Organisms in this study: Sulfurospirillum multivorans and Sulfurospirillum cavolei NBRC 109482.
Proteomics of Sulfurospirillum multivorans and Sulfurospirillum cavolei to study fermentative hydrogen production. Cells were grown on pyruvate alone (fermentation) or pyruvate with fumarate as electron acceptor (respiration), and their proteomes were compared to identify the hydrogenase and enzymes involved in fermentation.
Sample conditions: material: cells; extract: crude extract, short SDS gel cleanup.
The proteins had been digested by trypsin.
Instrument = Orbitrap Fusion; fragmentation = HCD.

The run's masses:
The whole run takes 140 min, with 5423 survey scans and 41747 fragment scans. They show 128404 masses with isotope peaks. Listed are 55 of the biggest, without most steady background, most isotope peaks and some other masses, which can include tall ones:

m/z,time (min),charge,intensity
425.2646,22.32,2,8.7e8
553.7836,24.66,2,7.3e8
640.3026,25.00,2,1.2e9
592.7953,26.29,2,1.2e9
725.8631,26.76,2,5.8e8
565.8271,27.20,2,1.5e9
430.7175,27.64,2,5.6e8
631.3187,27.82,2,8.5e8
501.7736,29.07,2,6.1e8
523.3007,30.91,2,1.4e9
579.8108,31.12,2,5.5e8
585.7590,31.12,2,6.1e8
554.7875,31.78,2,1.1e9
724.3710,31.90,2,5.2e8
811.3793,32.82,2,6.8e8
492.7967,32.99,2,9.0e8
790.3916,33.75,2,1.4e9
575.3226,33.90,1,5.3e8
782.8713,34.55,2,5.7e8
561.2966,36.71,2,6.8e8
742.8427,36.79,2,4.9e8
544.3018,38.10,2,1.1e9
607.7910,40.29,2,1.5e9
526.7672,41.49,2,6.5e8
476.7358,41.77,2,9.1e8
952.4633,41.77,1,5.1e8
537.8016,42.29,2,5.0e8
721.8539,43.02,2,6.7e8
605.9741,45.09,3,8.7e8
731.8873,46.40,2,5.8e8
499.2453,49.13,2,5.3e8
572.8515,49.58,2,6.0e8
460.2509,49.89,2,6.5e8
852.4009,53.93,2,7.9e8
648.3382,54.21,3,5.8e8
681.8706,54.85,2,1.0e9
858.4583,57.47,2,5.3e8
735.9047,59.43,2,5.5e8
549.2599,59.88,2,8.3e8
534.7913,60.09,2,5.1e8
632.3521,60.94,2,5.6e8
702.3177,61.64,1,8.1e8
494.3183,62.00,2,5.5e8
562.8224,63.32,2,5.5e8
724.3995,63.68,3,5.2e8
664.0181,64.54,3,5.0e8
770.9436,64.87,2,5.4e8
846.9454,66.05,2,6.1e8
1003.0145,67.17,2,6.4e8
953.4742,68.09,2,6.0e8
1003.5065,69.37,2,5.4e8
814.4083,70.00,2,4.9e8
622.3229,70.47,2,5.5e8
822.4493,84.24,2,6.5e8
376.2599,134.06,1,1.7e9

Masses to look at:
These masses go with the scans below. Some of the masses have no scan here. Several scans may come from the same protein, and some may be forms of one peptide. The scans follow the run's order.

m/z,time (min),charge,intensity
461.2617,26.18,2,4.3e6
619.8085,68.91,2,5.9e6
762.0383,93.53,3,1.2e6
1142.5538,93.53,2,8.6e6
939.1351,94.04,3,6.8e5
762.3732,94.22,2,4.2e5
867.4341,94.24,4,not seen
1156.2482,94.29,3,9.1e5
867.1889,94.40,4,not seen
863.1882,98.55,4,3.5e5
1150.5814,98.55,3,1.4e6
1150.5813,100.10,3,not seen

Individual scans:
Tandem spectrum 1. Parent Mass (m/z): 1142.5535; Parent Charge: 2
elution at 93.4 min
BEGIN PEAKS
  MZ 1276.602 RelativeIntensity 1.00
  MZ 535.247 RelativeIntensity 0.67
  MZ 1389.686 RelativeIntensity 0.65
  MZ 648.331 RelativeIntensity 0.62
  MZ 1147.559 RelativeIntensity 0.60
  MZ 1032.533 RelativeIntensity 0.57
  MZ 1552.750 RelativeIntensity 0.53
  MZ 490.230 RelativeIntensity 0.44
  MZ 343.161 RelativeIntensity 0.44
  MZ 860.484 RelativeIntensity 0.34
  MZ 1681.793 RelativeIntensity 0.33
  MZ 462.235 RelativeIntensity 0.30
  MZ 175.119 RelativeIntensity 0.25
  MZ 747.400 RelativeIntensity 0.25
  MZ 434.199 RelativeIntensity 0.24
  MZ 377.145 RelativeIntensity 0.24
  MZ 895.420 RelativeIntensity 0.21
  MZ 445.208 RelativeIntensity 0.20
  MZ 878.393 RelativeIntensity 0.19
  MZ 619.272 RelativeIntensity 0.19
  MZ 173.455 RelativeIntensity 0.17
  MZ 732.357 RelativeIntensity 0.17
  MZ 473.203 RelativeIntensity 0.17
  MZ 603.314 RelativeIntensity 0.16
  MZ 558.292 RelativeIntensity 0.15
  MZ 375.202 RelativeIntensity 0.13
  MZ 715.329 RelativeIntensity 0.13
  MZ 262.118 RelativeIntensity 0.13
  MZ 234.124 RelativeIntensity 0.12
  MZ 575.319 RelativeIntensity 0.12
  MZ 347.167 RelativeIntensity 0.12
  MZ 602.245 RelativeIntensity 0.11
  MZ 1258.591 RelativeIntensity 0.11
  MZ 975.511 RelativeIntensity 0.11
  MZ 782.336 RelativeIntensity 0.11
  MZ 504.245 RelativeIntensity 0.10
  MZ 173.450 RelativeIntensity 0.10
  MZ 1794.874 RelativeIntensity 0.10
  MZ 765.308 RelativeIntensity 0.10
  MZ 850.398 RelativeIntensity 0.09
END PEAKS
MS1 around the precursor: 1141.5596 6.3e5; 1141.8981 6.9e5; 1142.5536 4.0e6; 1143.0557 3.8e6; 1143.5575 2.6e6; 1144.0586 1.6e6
What it could be:
1. LDNFLEYIEDGDLVITSGDR | firm
Source protein: Phosphate acetyltransferase (pta, A0AA86DY27)
Interpreted peaks:
m/z 175.12: y1
m/z 234.12: internal NF-CO
m/z 262.12: internal NF
m/z 343.16: b3
m/z 347.17: y3
m/z 375.20: internal NFL
m/z 377.15: internal DNF
m/z 434.20: y4
m/z 462.24: a4
m/z 473.20: b4-NH3
m/z 490.23: b4
m/z 504.25: internal NFLE
m/z 535.25: y5
m/z 575.32: a5
m/z 603.31: b5
m/z 648.33: y6
m/z 715.33: b6-NH3
m/z 732.36: b6
m/z 747.40: y7
m/z 860.48: y8
m/z 878.39: b7-NH3
m/z 895.42: b7
m/z 975.51: y9
m/z 1032.53: y10
m/z 1147.56: y11
m/z 1258.59: y12-H2O
m/z 1276.60: y12
m/z 1389.69: y13
m/z 1552.75: y14
m/z 1681.79: y15
m/z 1794.87: y16

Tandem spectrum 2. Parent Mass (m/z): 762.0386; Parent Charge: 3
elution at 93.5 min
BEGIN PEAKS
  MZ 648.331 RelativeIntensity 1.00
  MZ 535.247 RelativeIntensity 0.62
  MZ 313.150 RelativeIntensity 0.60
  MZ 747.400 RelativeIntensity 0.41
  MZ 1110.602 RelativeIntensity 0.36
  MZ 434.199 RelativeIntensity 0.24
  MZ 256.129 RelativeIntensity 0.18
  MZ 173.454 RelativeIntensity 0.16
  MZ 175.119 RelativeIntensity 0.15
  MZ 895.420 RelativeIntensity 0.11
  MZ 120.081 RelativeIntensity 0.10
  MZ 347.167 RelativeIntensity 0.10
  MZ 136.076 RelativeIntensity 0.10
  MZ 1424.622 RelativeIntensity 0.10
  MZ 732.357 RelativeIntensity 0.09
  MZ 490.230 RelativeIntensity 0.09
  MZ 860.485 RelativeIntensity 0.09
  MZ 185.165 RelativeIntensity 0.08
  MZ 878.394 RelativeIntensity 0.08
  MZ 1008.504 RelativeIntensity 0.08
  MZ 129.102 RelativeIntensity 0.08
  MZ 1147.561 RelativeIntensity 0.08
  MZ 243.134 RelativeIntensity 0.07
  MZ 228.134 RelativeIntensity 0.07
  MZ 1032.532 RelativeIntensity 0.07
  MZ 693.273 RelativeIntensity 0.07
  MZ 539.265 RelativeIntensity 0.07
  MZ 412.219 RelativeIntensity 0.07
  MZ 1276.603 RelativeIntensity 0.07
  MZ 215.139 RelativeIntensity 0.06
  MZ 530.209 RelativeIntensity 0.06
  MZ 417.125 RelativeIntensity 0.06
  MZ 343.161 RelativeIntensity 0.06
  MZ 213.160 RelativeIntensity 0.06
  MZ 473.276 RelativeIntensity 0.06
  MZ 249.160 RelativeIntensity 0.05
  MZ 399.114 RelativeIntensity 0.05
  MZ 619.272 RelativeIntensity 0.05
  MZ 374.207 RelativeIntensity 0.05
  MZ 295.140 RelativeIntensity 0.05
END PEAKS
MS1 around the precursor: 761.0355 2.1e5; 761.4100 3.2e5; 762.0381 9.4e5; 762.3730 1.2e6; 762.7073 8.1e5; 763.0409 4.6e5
The same neutral mass as scan 1, in a different charge state and at about the same time. Recurring here: scan 1's y4, y5, y6, y7, y8, y10, y11 and y12.
What it could be:
1. LDNFLEYIEDGDLVITSGDR | firm
Source protein: Phosphate acetyltransferase (pta, A0AA86DY27)
Interpreted peaks:
m/z 120.08: Imm-F
m/z 136.08: Imm-Y
m/z 175.12: y1
m/z 185.17: internal LV-CO
m/z 213.16: internal LV
m/z 215.14: internal IT
m/z 243.13: internal LE
m/z 343.16: b3
m/z 347.17: y3
m/z 374.21: y7^2
m/z 417.13: internal EDGD
m/z 434.20: y4
m/z 490.23: b4
m/z 535.25: y5
m/z 648.33: y6
m/z 732.36: b6
m/z 747.40: y7
m/z 860.49: y8
m/z 878.39: b7-NH3
m/z 895.42: b7
m/z 1008.50: b8
m/z 1032.53: y10
m/z 1147.56: y11
m/z 1276.60: y12
m/z 1424.62: b12

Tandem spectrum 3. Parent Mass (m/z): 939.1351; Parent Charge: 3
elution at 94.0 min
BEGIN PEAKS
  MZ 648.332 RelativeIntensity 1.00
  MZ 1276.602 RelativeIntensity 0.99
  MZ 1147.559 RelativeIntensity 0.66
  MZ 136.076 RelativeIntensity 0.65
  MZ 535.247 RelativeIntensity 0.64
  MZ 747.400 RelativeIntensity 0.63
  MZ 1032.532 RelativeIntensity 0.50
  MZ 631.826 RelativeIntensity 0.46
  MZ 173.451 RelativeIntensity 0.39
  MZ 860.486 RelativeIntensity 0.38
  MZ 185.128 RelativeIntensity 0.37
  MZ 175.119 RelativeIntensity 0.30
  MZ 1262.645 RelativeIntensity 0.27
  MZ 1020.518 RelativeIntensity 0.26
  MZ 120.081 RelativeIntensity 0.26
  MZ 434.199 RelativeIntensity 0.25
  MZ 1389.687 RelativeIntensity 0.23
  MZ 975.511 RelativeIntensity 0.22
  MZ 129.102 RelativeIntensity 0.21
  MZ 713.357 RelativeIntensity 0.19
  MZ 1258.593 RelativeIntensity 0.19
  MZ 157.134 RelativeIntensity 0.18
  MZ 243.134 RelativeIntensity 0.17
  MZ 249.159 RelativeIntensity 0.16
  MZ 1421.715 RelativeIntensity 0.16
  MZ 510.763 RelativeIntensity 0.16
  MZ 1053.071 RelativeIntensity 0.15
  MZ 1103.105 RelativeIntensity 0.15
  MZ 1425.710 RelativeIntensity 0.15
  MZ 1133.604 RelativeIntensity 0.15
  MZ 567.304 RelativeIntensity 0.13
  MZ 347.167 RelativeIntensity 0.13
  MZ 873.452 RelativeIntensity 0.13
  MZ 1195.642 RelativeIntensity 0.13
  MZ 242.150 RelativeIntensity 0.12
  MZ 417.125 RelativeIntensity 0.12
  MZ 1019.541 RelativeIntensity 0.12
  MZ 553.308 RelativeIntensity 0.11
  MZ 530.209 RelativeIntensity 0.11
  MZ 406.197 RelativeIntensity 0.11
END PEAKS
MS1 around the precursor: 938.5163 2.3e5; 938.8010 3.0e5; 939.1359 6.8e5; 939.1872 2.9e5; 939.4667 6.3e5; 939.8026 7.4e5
What it could be:
1. IAAM(ox)KLDNFLEYIEDGDLVITSGDR picked at isotope +1 | firm
Source protein: Phosphate acetyltransferase (pta, A0AA86DY27)
Interpreted peaks:
m/z 120.08: Imm-F
m/z 136.08: Imm-Y
m/z 157.13: a2
m/z 175.12: y1
m/z 185.13: b2
m/z 243.13: internal LE
m/z 347.17: y3
m/z 406.20: internal LEY
m/z 417.13: internal EDGD
m/z 434.20: y4
m/z 510.76: b9^2
m/z 535.25: y5
m/z 567.30: b10^2
m/z 631.83: b11^2
m/z 648.33: y6
m/z 713.36: b12^2
m/z 747.40: y7
m/z 860.49: y8
m/z 873.45: b8
m/z 975.51: y9
m/z 1020.52: b9
m/z 1032.53: y10
m/z 1133.60: b10
m/z 1147.56: y11
m/z 1258.59: y12-H2O
m/z 1262.65: b11
m/z 1276.60: y12
m/z 1389.69: y13
m/z 1425.71: b12

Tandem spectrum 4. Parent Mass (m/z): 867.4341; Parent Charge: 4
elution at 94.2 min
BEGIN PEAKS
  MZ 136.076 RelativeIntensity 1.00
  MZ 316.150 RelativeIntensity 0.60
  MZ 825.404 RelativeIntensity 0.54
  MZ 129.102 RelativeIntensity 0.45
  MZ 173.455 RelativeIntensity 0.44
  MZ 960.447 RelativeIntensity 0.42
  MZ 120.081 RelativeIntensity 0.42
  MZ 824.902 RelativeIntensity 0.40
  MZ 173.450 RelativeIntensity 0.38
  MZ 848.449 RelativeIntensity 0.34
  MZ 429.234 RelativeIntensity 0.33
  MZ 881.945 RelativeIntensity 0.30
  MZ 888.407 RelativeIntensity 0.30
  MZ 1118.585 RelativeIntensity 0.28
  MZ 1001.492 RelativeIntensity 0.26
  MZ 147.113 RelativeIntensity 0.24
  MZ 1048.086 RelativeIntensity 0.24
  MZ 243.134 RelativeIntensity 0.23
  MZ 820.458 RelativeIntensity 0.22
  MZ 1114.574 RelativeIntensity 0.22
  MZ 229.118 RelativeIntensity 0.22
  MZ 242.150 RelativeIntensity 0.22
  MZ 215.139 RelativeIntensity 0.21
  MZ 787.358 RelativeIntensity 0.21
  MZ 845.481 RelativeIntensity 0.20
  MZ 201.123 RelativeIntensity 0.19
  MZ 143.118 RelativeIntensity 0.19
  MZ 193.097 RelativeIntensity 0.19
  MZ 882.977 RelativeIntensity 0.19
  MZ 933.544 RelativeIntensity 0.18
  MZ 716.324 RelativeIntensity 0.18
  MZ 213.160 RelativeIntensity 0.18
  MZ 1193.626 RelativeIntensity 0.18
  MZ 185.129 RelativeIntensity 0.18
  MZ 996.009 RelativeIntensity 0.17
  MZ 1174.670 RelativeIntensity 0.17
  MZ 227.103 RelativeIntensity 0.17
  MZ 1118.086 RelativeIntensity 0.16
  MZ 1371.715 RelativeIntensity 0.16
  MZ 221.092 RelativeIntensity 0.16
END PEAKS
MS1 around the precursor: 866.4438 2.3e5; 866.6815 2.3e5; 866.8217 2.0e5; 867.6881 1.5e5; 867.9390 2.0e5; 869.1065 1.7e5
What it could be:
1. SDIIVGC(cam)LSTVFSNN(deam)YPNISGILLTAGM(ox)MPHK | speculative
2. SDIIVGC(cam)LSTVFSN(deam)NYPNISGILLTAGM(ox)MPHK | speculative
3. SDIIVGC(cam)LSTVFSNNYPNISGILLTAGMM(ox)PHK picked at isotope +1 | speculative
4. SDIIVGC(cam)LSTVFSNNYPNISGILLTAGM(ox)MPHK picked at isotope +1 | speculative
Source protein: Phosphate acetyltransferase (pta, A0AA86DY27)
Interpreted peaks, assuming the first:
m/z 120.08: Imm-F
m/z 129.10: y1-H2O
m/z 136.08: Imm-Y
m/z 147.11: y1
m/z 316.15: b3
m/z 429.23: b4
m/z 716.32: y6
m/z 787.36: y7
m/z 848.45: y16^2
m/z 888.41: y8
m/z 1001.49: y9
m/z 1114.57: y10
m/z 1371.72: y13

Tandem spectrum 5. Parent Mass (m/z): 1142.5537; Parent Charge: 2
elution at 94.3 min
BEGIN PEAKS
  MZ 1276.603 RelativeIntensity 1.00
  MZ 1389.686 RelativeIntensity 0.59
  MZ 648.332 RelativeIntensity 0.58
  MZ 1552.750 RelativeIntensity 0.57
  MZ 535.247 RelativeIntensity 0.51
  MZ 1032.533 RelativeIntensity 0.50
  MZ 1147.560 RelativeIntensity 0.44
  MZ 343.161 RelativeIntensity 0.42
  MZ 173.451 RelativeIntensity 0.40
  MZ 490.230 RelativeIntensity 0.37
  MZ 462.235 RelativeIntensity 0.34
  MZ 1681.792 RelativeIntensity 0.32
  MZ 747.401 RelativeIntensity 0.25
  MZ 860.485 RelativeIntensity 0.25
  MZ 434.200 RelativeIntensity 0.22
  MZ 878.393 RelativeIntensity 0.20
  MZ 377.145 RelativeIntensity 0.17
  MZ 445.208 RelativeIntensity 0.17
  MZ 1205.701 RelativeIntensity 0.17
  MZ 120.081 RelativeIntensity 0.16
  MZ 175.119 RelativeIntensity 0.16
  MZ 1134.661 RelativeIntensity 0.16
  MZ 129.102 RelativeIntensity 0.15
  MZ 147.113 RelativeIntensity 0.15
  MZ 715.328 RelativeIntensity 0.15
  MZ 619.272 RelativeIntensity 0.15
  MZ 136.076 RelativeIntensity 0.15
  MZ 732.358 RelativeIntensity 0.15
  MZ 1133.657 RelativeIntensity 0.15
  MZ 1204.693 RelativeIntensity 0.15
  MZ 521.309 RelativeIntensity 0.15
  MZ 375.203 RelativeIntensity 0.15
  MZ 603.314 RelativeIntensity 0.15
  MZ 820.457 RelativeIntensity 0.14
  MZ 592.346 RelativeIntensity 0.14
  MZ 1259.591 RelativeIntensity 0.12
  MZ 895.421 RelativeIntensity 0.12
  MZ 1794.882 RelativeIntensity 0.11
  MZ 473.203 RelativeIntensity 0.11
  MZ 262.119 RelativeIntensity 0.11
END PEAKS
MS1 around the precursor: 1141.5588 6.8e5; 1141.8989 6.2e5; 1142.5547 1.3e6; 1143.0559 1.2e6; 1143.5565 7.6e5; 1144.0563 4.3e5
The same precursor as scan 1. Shared peaks include scan 1's y8, y10, y11, y12, y13, y14, y15 and y16.
What it could be:
1. LDNFLEYIEDGDLVITSGDR | firm
Source protein: Phosphate acetyltransferase (pta, A0AA86DY27)
Interpreted peaks:
m/z 120.08: Imm-F
m/z 136.08: Imm-Y
m/z 175.12: y1
m/z 262.12: internal NF
m/z 343.16: b3
m/z 375.20: internal NFL
m/z 377.15: internal DNF
m/z 434.20: y4
m/z 462.24: a4
m/z 473.20: b4-NH3
m/z 490.23: b4
m/z 535.25: y5
m/z 603.31: b5
m/z 648.33: y6
m/z 715.33: b6-NH3
m/z 732.36: b6
m/z 747.40: y7
m/z 860.49: y8
m/z 878.39: b7-NH3
m/z 895.42: b7
m/z 1032.53: y10
m/z 1147.56: y11
m/z 1276.60: y12
m/z 1389.69: y13
m/z 1552.75: y14
m/z 1681.79: y15
m/z 1794.88: y16

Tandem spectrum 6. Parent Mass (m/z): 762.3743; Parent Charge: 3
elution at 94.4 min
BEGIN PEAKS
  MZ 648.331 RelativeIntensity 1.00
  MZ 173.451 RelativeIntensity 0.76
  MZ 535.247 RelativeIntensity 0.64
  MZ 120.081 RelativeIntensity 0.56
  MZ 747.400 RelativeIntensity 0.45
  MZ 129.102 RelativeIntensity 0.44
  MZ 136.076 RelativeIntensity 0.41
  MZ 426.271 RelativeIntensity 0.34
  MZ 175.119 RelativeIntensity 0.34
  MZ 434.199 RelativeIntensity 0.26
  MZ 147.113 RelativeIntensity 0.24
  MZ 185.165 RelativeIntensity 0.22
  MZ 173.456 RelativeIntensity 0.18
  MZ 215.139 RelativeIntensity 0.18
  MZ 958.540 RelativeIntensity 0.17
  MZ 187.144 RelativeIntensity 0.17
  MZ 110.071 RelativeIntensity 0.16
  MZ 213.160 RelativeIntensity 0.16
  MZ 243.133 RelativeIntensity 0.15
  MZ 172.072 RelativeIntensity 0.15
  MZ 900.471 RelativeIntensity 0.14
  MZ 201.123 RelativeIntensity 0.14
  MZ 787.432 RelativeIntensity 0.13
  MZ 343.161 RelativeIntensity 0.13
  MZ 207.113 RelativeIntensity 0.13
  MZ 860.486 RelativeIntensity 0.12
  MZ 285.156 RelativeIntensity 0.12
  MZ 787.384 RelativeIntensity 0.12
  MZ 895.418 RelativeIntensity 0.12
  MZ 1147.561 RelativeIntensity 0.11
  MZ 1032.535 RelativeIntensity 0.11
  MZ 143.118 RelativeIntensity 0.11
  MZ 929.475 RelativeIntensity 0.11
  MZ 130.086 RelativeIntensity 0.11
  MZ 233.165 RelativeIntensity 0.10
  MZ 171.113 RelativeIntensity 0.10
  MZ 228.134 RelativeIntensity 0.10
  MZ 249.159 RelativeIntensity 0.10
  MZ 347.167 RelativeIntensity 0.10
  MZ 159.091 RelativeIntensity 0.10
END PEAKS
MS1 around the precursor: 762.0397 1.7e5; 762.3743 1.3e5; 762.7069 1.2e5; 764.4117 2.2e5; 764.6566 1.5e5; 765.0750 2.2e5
What it could be:
1. LDNFLEYIEDGDLVITSGDR picked at isotope +1 | firm
Source protein: Phosphate acetyltransferase (pta, A0AA86DY27)
Interpreted peaks:
m/z 120.08: Imm-F
m/z 136.08: Imm-Y
m/z 175.12: y1
m/z 185.17: internal LV-CO
m/z 187.14: internal IT-CO
m/z 201.12: a2
m/z 213.16: internal LV
m/z 215.14: internal IT
m/z 243.13: internal LE
m/z 343.16: b3
m/z 347.17: y3
m/z 434.20: y4
m/z 535.25: y5
m/z 648.33: y6
m/z 747.40: y7
m/z 860.49: y8
m/z 895.42: b7
m/z 1032.54: y10
m/z 1147.56: y11

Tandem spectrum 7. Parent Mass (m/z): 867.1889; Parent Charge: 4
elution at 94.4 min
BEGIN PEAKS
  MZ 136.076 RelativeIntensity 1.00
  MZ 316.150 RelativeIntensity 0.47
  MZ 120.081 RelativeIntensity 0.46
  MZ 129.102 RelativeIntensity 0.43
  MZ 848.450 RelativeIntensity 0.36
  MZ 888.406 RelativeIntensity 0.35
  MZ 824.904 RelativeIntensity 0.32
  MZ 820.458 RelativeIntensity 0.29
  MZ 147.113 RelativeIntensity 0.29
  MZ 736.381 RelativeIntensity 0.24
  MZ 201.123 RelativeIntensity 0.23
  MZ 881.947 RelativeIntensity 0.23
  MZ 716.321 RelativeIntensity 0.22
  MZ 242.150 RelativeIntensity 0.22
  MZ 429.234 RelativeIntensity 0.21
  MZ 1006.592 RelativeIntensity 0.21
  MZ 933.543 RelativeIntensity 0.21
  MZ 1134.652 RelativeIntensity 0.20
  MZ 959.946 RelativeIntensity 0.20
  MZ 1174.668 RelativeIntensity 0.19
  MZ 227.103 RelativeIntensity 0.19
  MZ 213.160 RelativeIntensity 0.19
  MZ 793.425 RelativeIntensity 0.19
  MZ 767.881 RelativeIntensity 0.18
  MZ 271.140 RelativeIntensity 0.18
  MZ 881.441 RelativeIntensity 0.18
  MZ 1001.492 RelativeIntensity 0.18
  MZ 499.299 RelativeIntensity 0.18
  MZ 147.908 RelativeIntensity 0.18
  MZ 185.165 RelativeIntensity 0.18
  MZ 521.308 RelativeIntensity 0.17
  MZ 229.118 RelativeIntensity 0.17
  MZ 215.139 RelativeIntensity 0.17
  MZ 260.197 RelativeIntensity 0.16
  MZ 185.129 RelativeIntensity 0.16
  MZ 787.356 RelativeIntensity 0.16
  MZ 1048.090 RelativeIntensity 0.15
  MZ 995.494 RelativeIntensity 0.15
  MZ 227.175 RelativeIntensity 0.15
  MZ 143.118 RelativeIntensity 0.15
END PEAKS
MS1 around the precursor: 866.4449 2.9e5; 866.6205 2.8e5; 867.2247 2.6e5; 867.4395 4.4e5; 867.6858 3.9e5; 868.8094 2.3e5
What it could be:
1. SDIIVGC(cam)LSTVFSNNYPNISGILLTAGMM(ox)PHK | tentative
2. SDIIVGC(cam)LSTVFSNNYPNISGILLTAGM(ox)MPHK | tentative
Too few site-determining ions to place the modification firmly.
Source protein: Phosphate acetyltransferase (pta, A0AA86DY27)
Interpreted peaks, assuming the first:
m/z 120.08: Imm-F
m/z 129.10: y1-H2O
m/z 136.08: Imm-Y
m/z 147.11: y1
m/z 316.15: b3
m/z 429.23: b4
m/z 716.32: y6
m/z 787.36: y7
m/z 848.45: y16^2
m/z 888.41: y8
m/z 1001.49: y9

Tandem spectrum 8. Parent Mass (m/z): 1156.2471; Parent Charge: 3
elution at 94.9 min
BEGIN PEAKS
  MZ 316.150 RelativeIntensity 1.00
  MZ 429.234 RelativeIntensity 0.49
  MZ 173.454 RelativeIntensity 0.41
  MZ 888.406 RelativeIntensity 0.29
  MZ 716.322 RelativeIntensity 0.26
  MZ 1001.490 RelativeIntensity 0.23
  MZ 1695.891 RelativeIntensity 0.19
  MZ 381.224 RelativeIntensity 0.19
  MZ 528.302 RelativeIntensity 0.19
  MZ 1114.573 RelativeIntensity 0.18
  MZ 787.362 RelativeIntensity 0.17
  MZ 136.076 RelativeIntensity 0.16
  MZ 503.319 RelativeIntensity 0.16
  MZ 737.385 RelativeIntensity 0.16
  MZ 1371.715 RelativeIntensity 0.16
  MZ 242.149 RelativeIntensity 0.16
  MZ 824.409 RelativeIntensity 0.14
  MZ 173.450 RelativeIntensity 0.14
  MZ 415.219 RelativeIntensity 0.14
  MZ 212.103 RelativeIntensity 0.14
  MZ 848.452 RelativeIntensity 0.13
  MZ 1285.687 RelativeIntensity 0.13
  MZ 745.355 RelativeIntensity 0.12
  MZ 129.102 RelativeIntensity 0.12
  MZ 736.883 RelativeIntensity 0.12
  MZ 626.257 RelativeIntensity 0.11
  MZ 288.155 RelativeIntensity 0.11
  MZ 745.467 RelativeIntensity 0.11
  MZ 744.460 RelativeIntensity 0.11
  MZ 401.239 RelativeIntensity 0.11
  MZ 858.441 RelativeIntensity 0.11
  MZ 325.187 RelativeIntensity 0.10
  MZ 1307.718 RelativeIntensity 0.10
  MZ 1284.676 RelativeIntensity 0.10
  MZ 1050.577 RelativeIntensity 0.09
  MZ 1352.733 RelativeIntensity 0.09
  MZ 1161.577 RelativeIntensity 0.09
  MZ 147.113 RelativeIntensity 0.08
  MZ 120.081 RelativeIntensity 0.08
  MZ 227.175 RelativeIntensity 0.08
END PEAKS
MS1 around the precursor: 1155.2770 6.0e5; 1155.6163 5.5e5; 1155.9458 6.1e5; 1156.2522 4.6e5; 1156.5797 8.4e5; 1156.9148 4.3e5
What it could be:
1. SDIIVGC(cam)LSTVFSNNYPNISGILLTAGM(ox)MPHK picked at isotope +1 | fair
2. SDIIVGC(cam)LSTVFSN(deam)NYPNISGILLTAGMM(ox)PHK | speculative
3. SDIIVGC(cam)LSTVFSN(deam)NYPNISGILLTAGM(ox)MPHK | speculative
Source protein: Phosphate acetyltransferase (pta, A0AA86DY27)
Interpreted peaks, assuming the first:
m/z 120.08: Imm-F
m/z 129.10: y1-H2O
m/z 136.08: Imm-Y
m/z 147.11: y1
m/z 212.10: internal PN
m/z 227.18: internal II
m/z 288.16: a3
m/z 316.15: b3
m/z 325.19: internal PNI
m/z 381.22: y3
m/z 401.24: a4
m/z 429.23: b4
m/z 528.30: b5
m/z 716.32: y6
m/z 745.36: b7
m/z 787.36: y7
m/z 824.41: y8-CH4SO
m/z 848.45: y16^2
m/z 858.44: b8
m/z 888.41: y8
m/z 1001.49: y9
m/z 1050.58: y10-CH4SO
m/z 1114.57: y10
m/z 1284.68: y12
m/z 1285.69: y12+i
m/z 1307.72: y13-CH4SO
m/z 1371.72: y13
m/z 1695.89: y16

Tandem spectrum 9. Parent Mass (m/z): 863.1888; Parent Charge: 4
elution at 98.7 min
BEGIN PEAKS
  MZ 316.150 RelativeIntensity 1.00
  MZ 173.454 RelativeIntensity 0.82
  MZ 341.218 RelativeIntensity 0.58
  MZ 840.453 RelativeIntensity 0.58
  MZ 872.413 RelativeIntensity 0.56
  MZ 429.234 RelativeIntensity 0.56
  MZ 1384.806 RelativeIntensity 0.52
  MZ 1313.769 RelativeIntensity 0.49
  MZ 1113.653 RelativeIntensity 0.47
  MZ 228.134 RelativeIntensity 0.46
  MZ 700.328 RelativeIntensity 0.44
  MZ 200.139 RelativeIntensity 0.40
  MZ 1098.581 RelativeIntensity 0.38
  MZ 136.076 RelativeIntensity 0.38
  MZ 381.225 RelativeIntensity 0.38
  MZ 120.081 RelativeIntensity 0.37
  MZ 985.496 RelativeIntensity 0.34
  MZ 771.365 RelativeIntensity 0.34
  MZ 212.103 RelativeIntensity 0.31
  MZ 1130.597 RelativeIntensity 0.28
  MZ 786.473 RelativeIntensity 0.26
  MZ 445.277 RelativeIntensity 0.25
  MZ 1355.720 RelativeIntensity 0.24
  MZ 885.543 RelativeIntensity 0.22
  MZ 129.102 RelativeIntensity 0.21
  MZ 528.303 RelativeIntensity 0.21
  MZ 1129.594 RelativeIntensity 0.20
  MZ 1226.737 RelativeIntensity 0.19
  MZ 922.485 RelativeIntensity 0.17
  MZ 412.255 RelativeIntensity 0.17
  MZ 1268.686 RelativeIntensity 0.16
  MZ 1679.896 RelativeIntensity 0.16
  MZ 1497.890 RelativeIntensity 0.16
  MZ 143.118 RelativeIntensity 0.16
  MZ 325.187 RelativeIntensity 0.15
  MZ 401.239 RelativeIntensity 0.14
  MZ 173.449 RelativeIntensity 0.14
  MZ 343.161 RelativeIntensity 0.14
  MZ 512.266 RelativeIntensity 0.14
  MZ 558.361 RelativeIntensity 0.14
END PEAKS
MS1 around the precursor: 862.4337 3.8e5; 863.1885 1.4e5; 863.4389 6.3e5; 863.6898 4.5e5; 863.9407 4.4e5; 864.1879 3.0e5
What it could be:
1. SDIIVGC(cam)LSTVFSNNYPNISGILLTAGMMPHK | good
Source protein: Phosphate acetyltransferase (pta, A0AA86DY27)
Interpreted peaks:
m/z 120.08: Imm-F
m/z 129.10: y1-H2O
m/z 136.08: Imm-Y
m/z 200.14: internal NI-CO
m/z 212.10: internal PN
m/z 228.13: internal NI
m/z 316.15: b3
m/z 325.19: internal PNI
m/z 381.23: y3
m/z 401.24: a4
m/z 429.23: b4
m/z 512.27: y4
m/z 528.30: b5
m/z 700.33: y6
m/z 771.37: y7
m/z 840.45: y16^2
m/z 872.41: y8
m/z 985.50: y9
m/z 1098.58: y10
m/z 1268.69: y12
m/z 1355.72: y13
m/z 1679.90: y16

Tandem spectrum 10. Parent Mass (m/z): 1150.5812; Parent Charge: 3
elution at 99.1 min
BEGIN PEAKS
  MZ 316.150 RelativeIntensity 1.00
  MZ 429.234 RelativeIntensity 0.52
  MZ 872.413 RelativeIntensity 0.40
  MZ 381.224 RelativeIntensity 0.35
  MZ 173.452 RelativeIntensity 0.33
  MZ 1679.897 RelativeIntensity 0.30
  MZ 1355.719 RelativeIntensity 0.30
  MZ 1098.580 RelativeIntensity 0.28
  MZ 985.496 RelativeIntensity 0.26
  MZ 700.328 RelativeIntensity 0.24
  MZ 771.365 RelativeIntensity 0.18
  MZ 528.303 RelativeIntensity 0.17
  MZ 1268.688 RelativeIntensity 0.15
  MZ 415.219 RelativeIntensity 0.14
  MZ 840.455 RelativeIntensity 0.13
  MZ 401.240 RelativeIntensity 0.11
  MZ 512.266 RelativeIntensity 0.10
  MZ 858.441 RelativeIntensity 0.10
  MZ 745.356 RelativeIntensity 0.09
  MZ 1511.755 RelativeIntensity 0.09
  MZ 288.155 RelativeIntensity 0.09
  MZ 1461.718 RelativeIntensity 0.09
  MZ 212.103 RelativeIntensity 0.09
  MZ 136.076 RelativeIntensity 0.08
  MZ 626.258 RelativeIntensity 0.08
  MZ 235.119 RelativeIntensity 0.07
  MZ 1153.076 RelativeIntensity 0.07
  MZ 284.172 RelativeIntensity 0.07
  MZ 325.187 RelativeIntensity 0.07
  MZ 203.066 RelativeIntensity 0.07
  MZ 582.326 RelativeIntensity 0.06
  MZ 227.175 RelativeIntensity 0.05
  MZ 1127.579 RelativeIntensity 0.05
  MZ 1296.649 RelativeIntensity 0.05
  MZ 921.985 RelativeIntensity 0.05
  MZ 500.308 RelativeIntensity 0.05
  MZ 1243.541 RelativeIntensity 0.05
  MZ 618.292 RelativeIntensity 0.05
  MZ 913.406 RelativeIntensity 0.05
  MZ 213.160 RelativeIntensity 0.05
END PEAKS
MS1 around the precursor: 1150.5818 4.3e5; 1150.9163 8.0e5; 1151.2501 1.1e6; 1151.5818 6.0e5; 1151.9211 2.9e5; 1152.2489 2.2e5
Same neutral mass as scan 9, in a different charge state and at about the same time. Recurring here: that scan's y7, y8, y9, y10, y12, y13, y16 and y16^2.
What it could be:
1. SDIIVGC(cam)LSTVFSNNYPNISGILLTAGMMPHK | firm
Source protein: Phosphate acetyltransferase (pta, A0AA86DY27)
Interpreted peaks:
m/z 136.08: Imm-Y
m/z 203.07: b2
m/z 212.10: internal PN
m/z 213.16: internal IV
m/z 227.18: internal II
m/z 235.12: internal PH
m/z 284.17: y2
m/z 288.16: a3
m/z 316.15: b3
m/z 325.19: internal PNI
m/z 381.22: y3
m/z 401.24: a4
m/z 429.23: b4
m/z 500.31: a5
m/z 512.27: y4
m/z 528.30: b5
m/z 582.33: internal PNISGI
m/z 700.33: y6
m/z 745.36: b7
m/z 771.37: y7
m/z 840.46: y16^2
m/z 858.44: b8
m/z 872.41: y8
m/z 921.99: y17^2
m/z 985.50: y9
m/z 1098.58: y10
m/z 1127.58: b11-H2O
m/z 1153.08: y21^2
m/z 1268.69: y12
m/z 1296.65: y24^2
m/z 1355.72: y13
m/z 1461.72: y27^2
m/z 1679.90: y16

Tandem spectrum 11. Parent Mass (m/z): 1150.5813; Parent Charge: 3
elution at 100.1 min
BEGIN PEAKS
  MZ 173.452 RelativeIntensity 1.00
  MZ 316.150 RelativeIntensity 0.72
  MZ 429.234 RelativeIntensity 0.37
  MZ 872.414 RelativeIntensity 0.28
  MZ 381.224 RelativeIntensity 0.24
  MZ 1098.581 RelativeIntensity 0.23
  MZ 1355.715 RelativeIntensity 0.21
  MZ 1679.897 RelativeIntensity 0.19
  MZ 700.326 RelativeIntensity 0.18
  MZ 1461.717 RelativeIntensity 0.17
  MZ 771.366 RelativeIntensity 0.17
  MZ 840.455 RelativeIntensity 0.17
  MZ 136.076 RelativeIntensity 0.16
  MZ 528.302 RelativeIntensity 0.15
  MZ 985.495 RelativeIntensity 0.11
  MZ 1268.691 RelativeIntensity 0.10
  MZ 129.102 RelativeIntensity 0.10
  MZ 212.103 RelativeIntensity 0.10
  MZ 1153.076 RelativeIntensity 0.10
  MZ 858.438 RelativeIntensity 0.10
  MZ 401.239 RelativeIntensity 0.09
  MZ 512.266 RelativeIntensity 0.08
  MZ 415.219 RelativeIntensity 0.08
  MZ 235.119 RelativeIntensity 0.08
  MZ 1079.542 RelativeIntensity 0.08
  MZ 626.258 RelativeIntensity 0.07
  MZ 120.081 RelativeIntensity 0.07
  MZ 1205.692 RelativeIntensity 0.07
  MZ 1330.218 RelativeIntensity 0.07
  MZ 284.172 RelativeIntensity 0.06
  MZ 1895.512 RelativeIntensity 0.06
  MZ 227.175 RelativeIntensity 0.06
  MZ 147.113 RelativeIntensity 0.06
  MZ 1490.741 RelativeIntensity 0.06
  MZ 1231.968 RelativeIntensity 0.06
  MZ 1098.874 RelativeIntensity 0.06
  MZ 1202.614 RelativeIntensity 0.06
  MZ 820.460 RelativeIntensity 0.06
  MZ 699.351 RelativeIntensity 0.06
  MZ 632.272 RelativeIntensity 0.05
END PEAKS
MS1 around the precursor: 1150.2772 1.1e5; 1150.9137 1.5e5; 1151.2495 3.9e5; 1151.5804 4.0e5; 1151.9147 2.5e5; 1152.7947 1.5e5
The same precursor as scan 10. The peaks in common include that scan's y9, y10, y12, y13, y16, y16^2, y21^2 and y27^2.
What it could be:
1. SDIIVGC(cam)LSTVFSNNYPNISGILLTAGMMPHK | firm
Source protein: Phosphate acetyltransferase (pta, A0AA86DY27)
Interpreted peaks:
m/z 120.08: Imm-F
m/z 129.10: y1-H2O
m/z 136.08: Imm-Y
m/z 147.11: y1
m/z 212.10: internal PN
m/z 227.18: internal II
m/z 235.12: internal PH
m/z 284.17: y2
m/z 316.15: b3
m/z 381.22: y3
m/z 401.24: a4
m/z 429.23: b4
m/z 512.27: y4
m/z 528.30: b5
m/z 700.33: y6
m/z 771.37: y7
m/z 840.46: y16^2
m/z 858.44: b8
m/z 872.41: y8
m/z 985.50: y9
m/z 1079.54: y20^2
m/z 1098.58: y10
m/z 1153.08: y21^2
m/z 1202.61: y22^2
m/z 1268.69: y12
m/z 1355.72: y13
m/z 1461.72: y27^2
m/z 1679.90: y16

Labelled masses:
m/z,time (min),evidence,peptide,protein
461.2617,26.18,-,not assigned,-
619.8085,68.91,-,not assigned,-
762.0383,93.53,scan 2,LDNFLEYIEDGDLVITSGDR,pta
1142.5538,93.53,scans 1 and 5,LDNFLEYIEDGDLVITSGDR,pta
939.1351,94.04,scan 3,IAAM(ox)KLDNFLEYIEDGDLVITSGDR picked at isotope +1,pta
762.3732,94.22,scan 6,LDNFLEYIEDGDLVITSGDR picked at isotope +1,pta
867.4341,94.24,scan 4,SDIIVGC(cam)LSTVFSNN(deam)YPNISGILLTAGM(ox)MPHK (modification uncertain),pta
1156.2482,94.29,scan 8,SDIIVGC(cam)LSTVFSNNYPNISGILLTAGM(ox)MPHK picked at isotope +1 (modification uncertain),pta
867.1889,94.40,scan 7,SDIIVGC(cam)LSTVFSNNYPNISGILLTAGMM(ox)PHK (site uncertain),pta
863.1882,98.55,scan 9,SDIIVGC(cam)LSTVFSNNYPNISGILLTAGMMPHK,pta
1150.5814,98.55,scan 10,SDIIVGC(cam)LSTVFSNNYPNISGILLTAGMMPHK,pta
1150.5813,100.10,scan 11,SDIIVGC(cam)LSTVFSNNYPNISGILLTAGMMPHK,pta

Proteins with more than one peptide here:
- Scans 1, 2, 3, 4, 5, 6, 7, 8, 9, 10 and 11: 3 peptides of Phosphate acetyltransferase (pta, A0AA86DY27). These scans cover residues 240-296 of its 702 residues.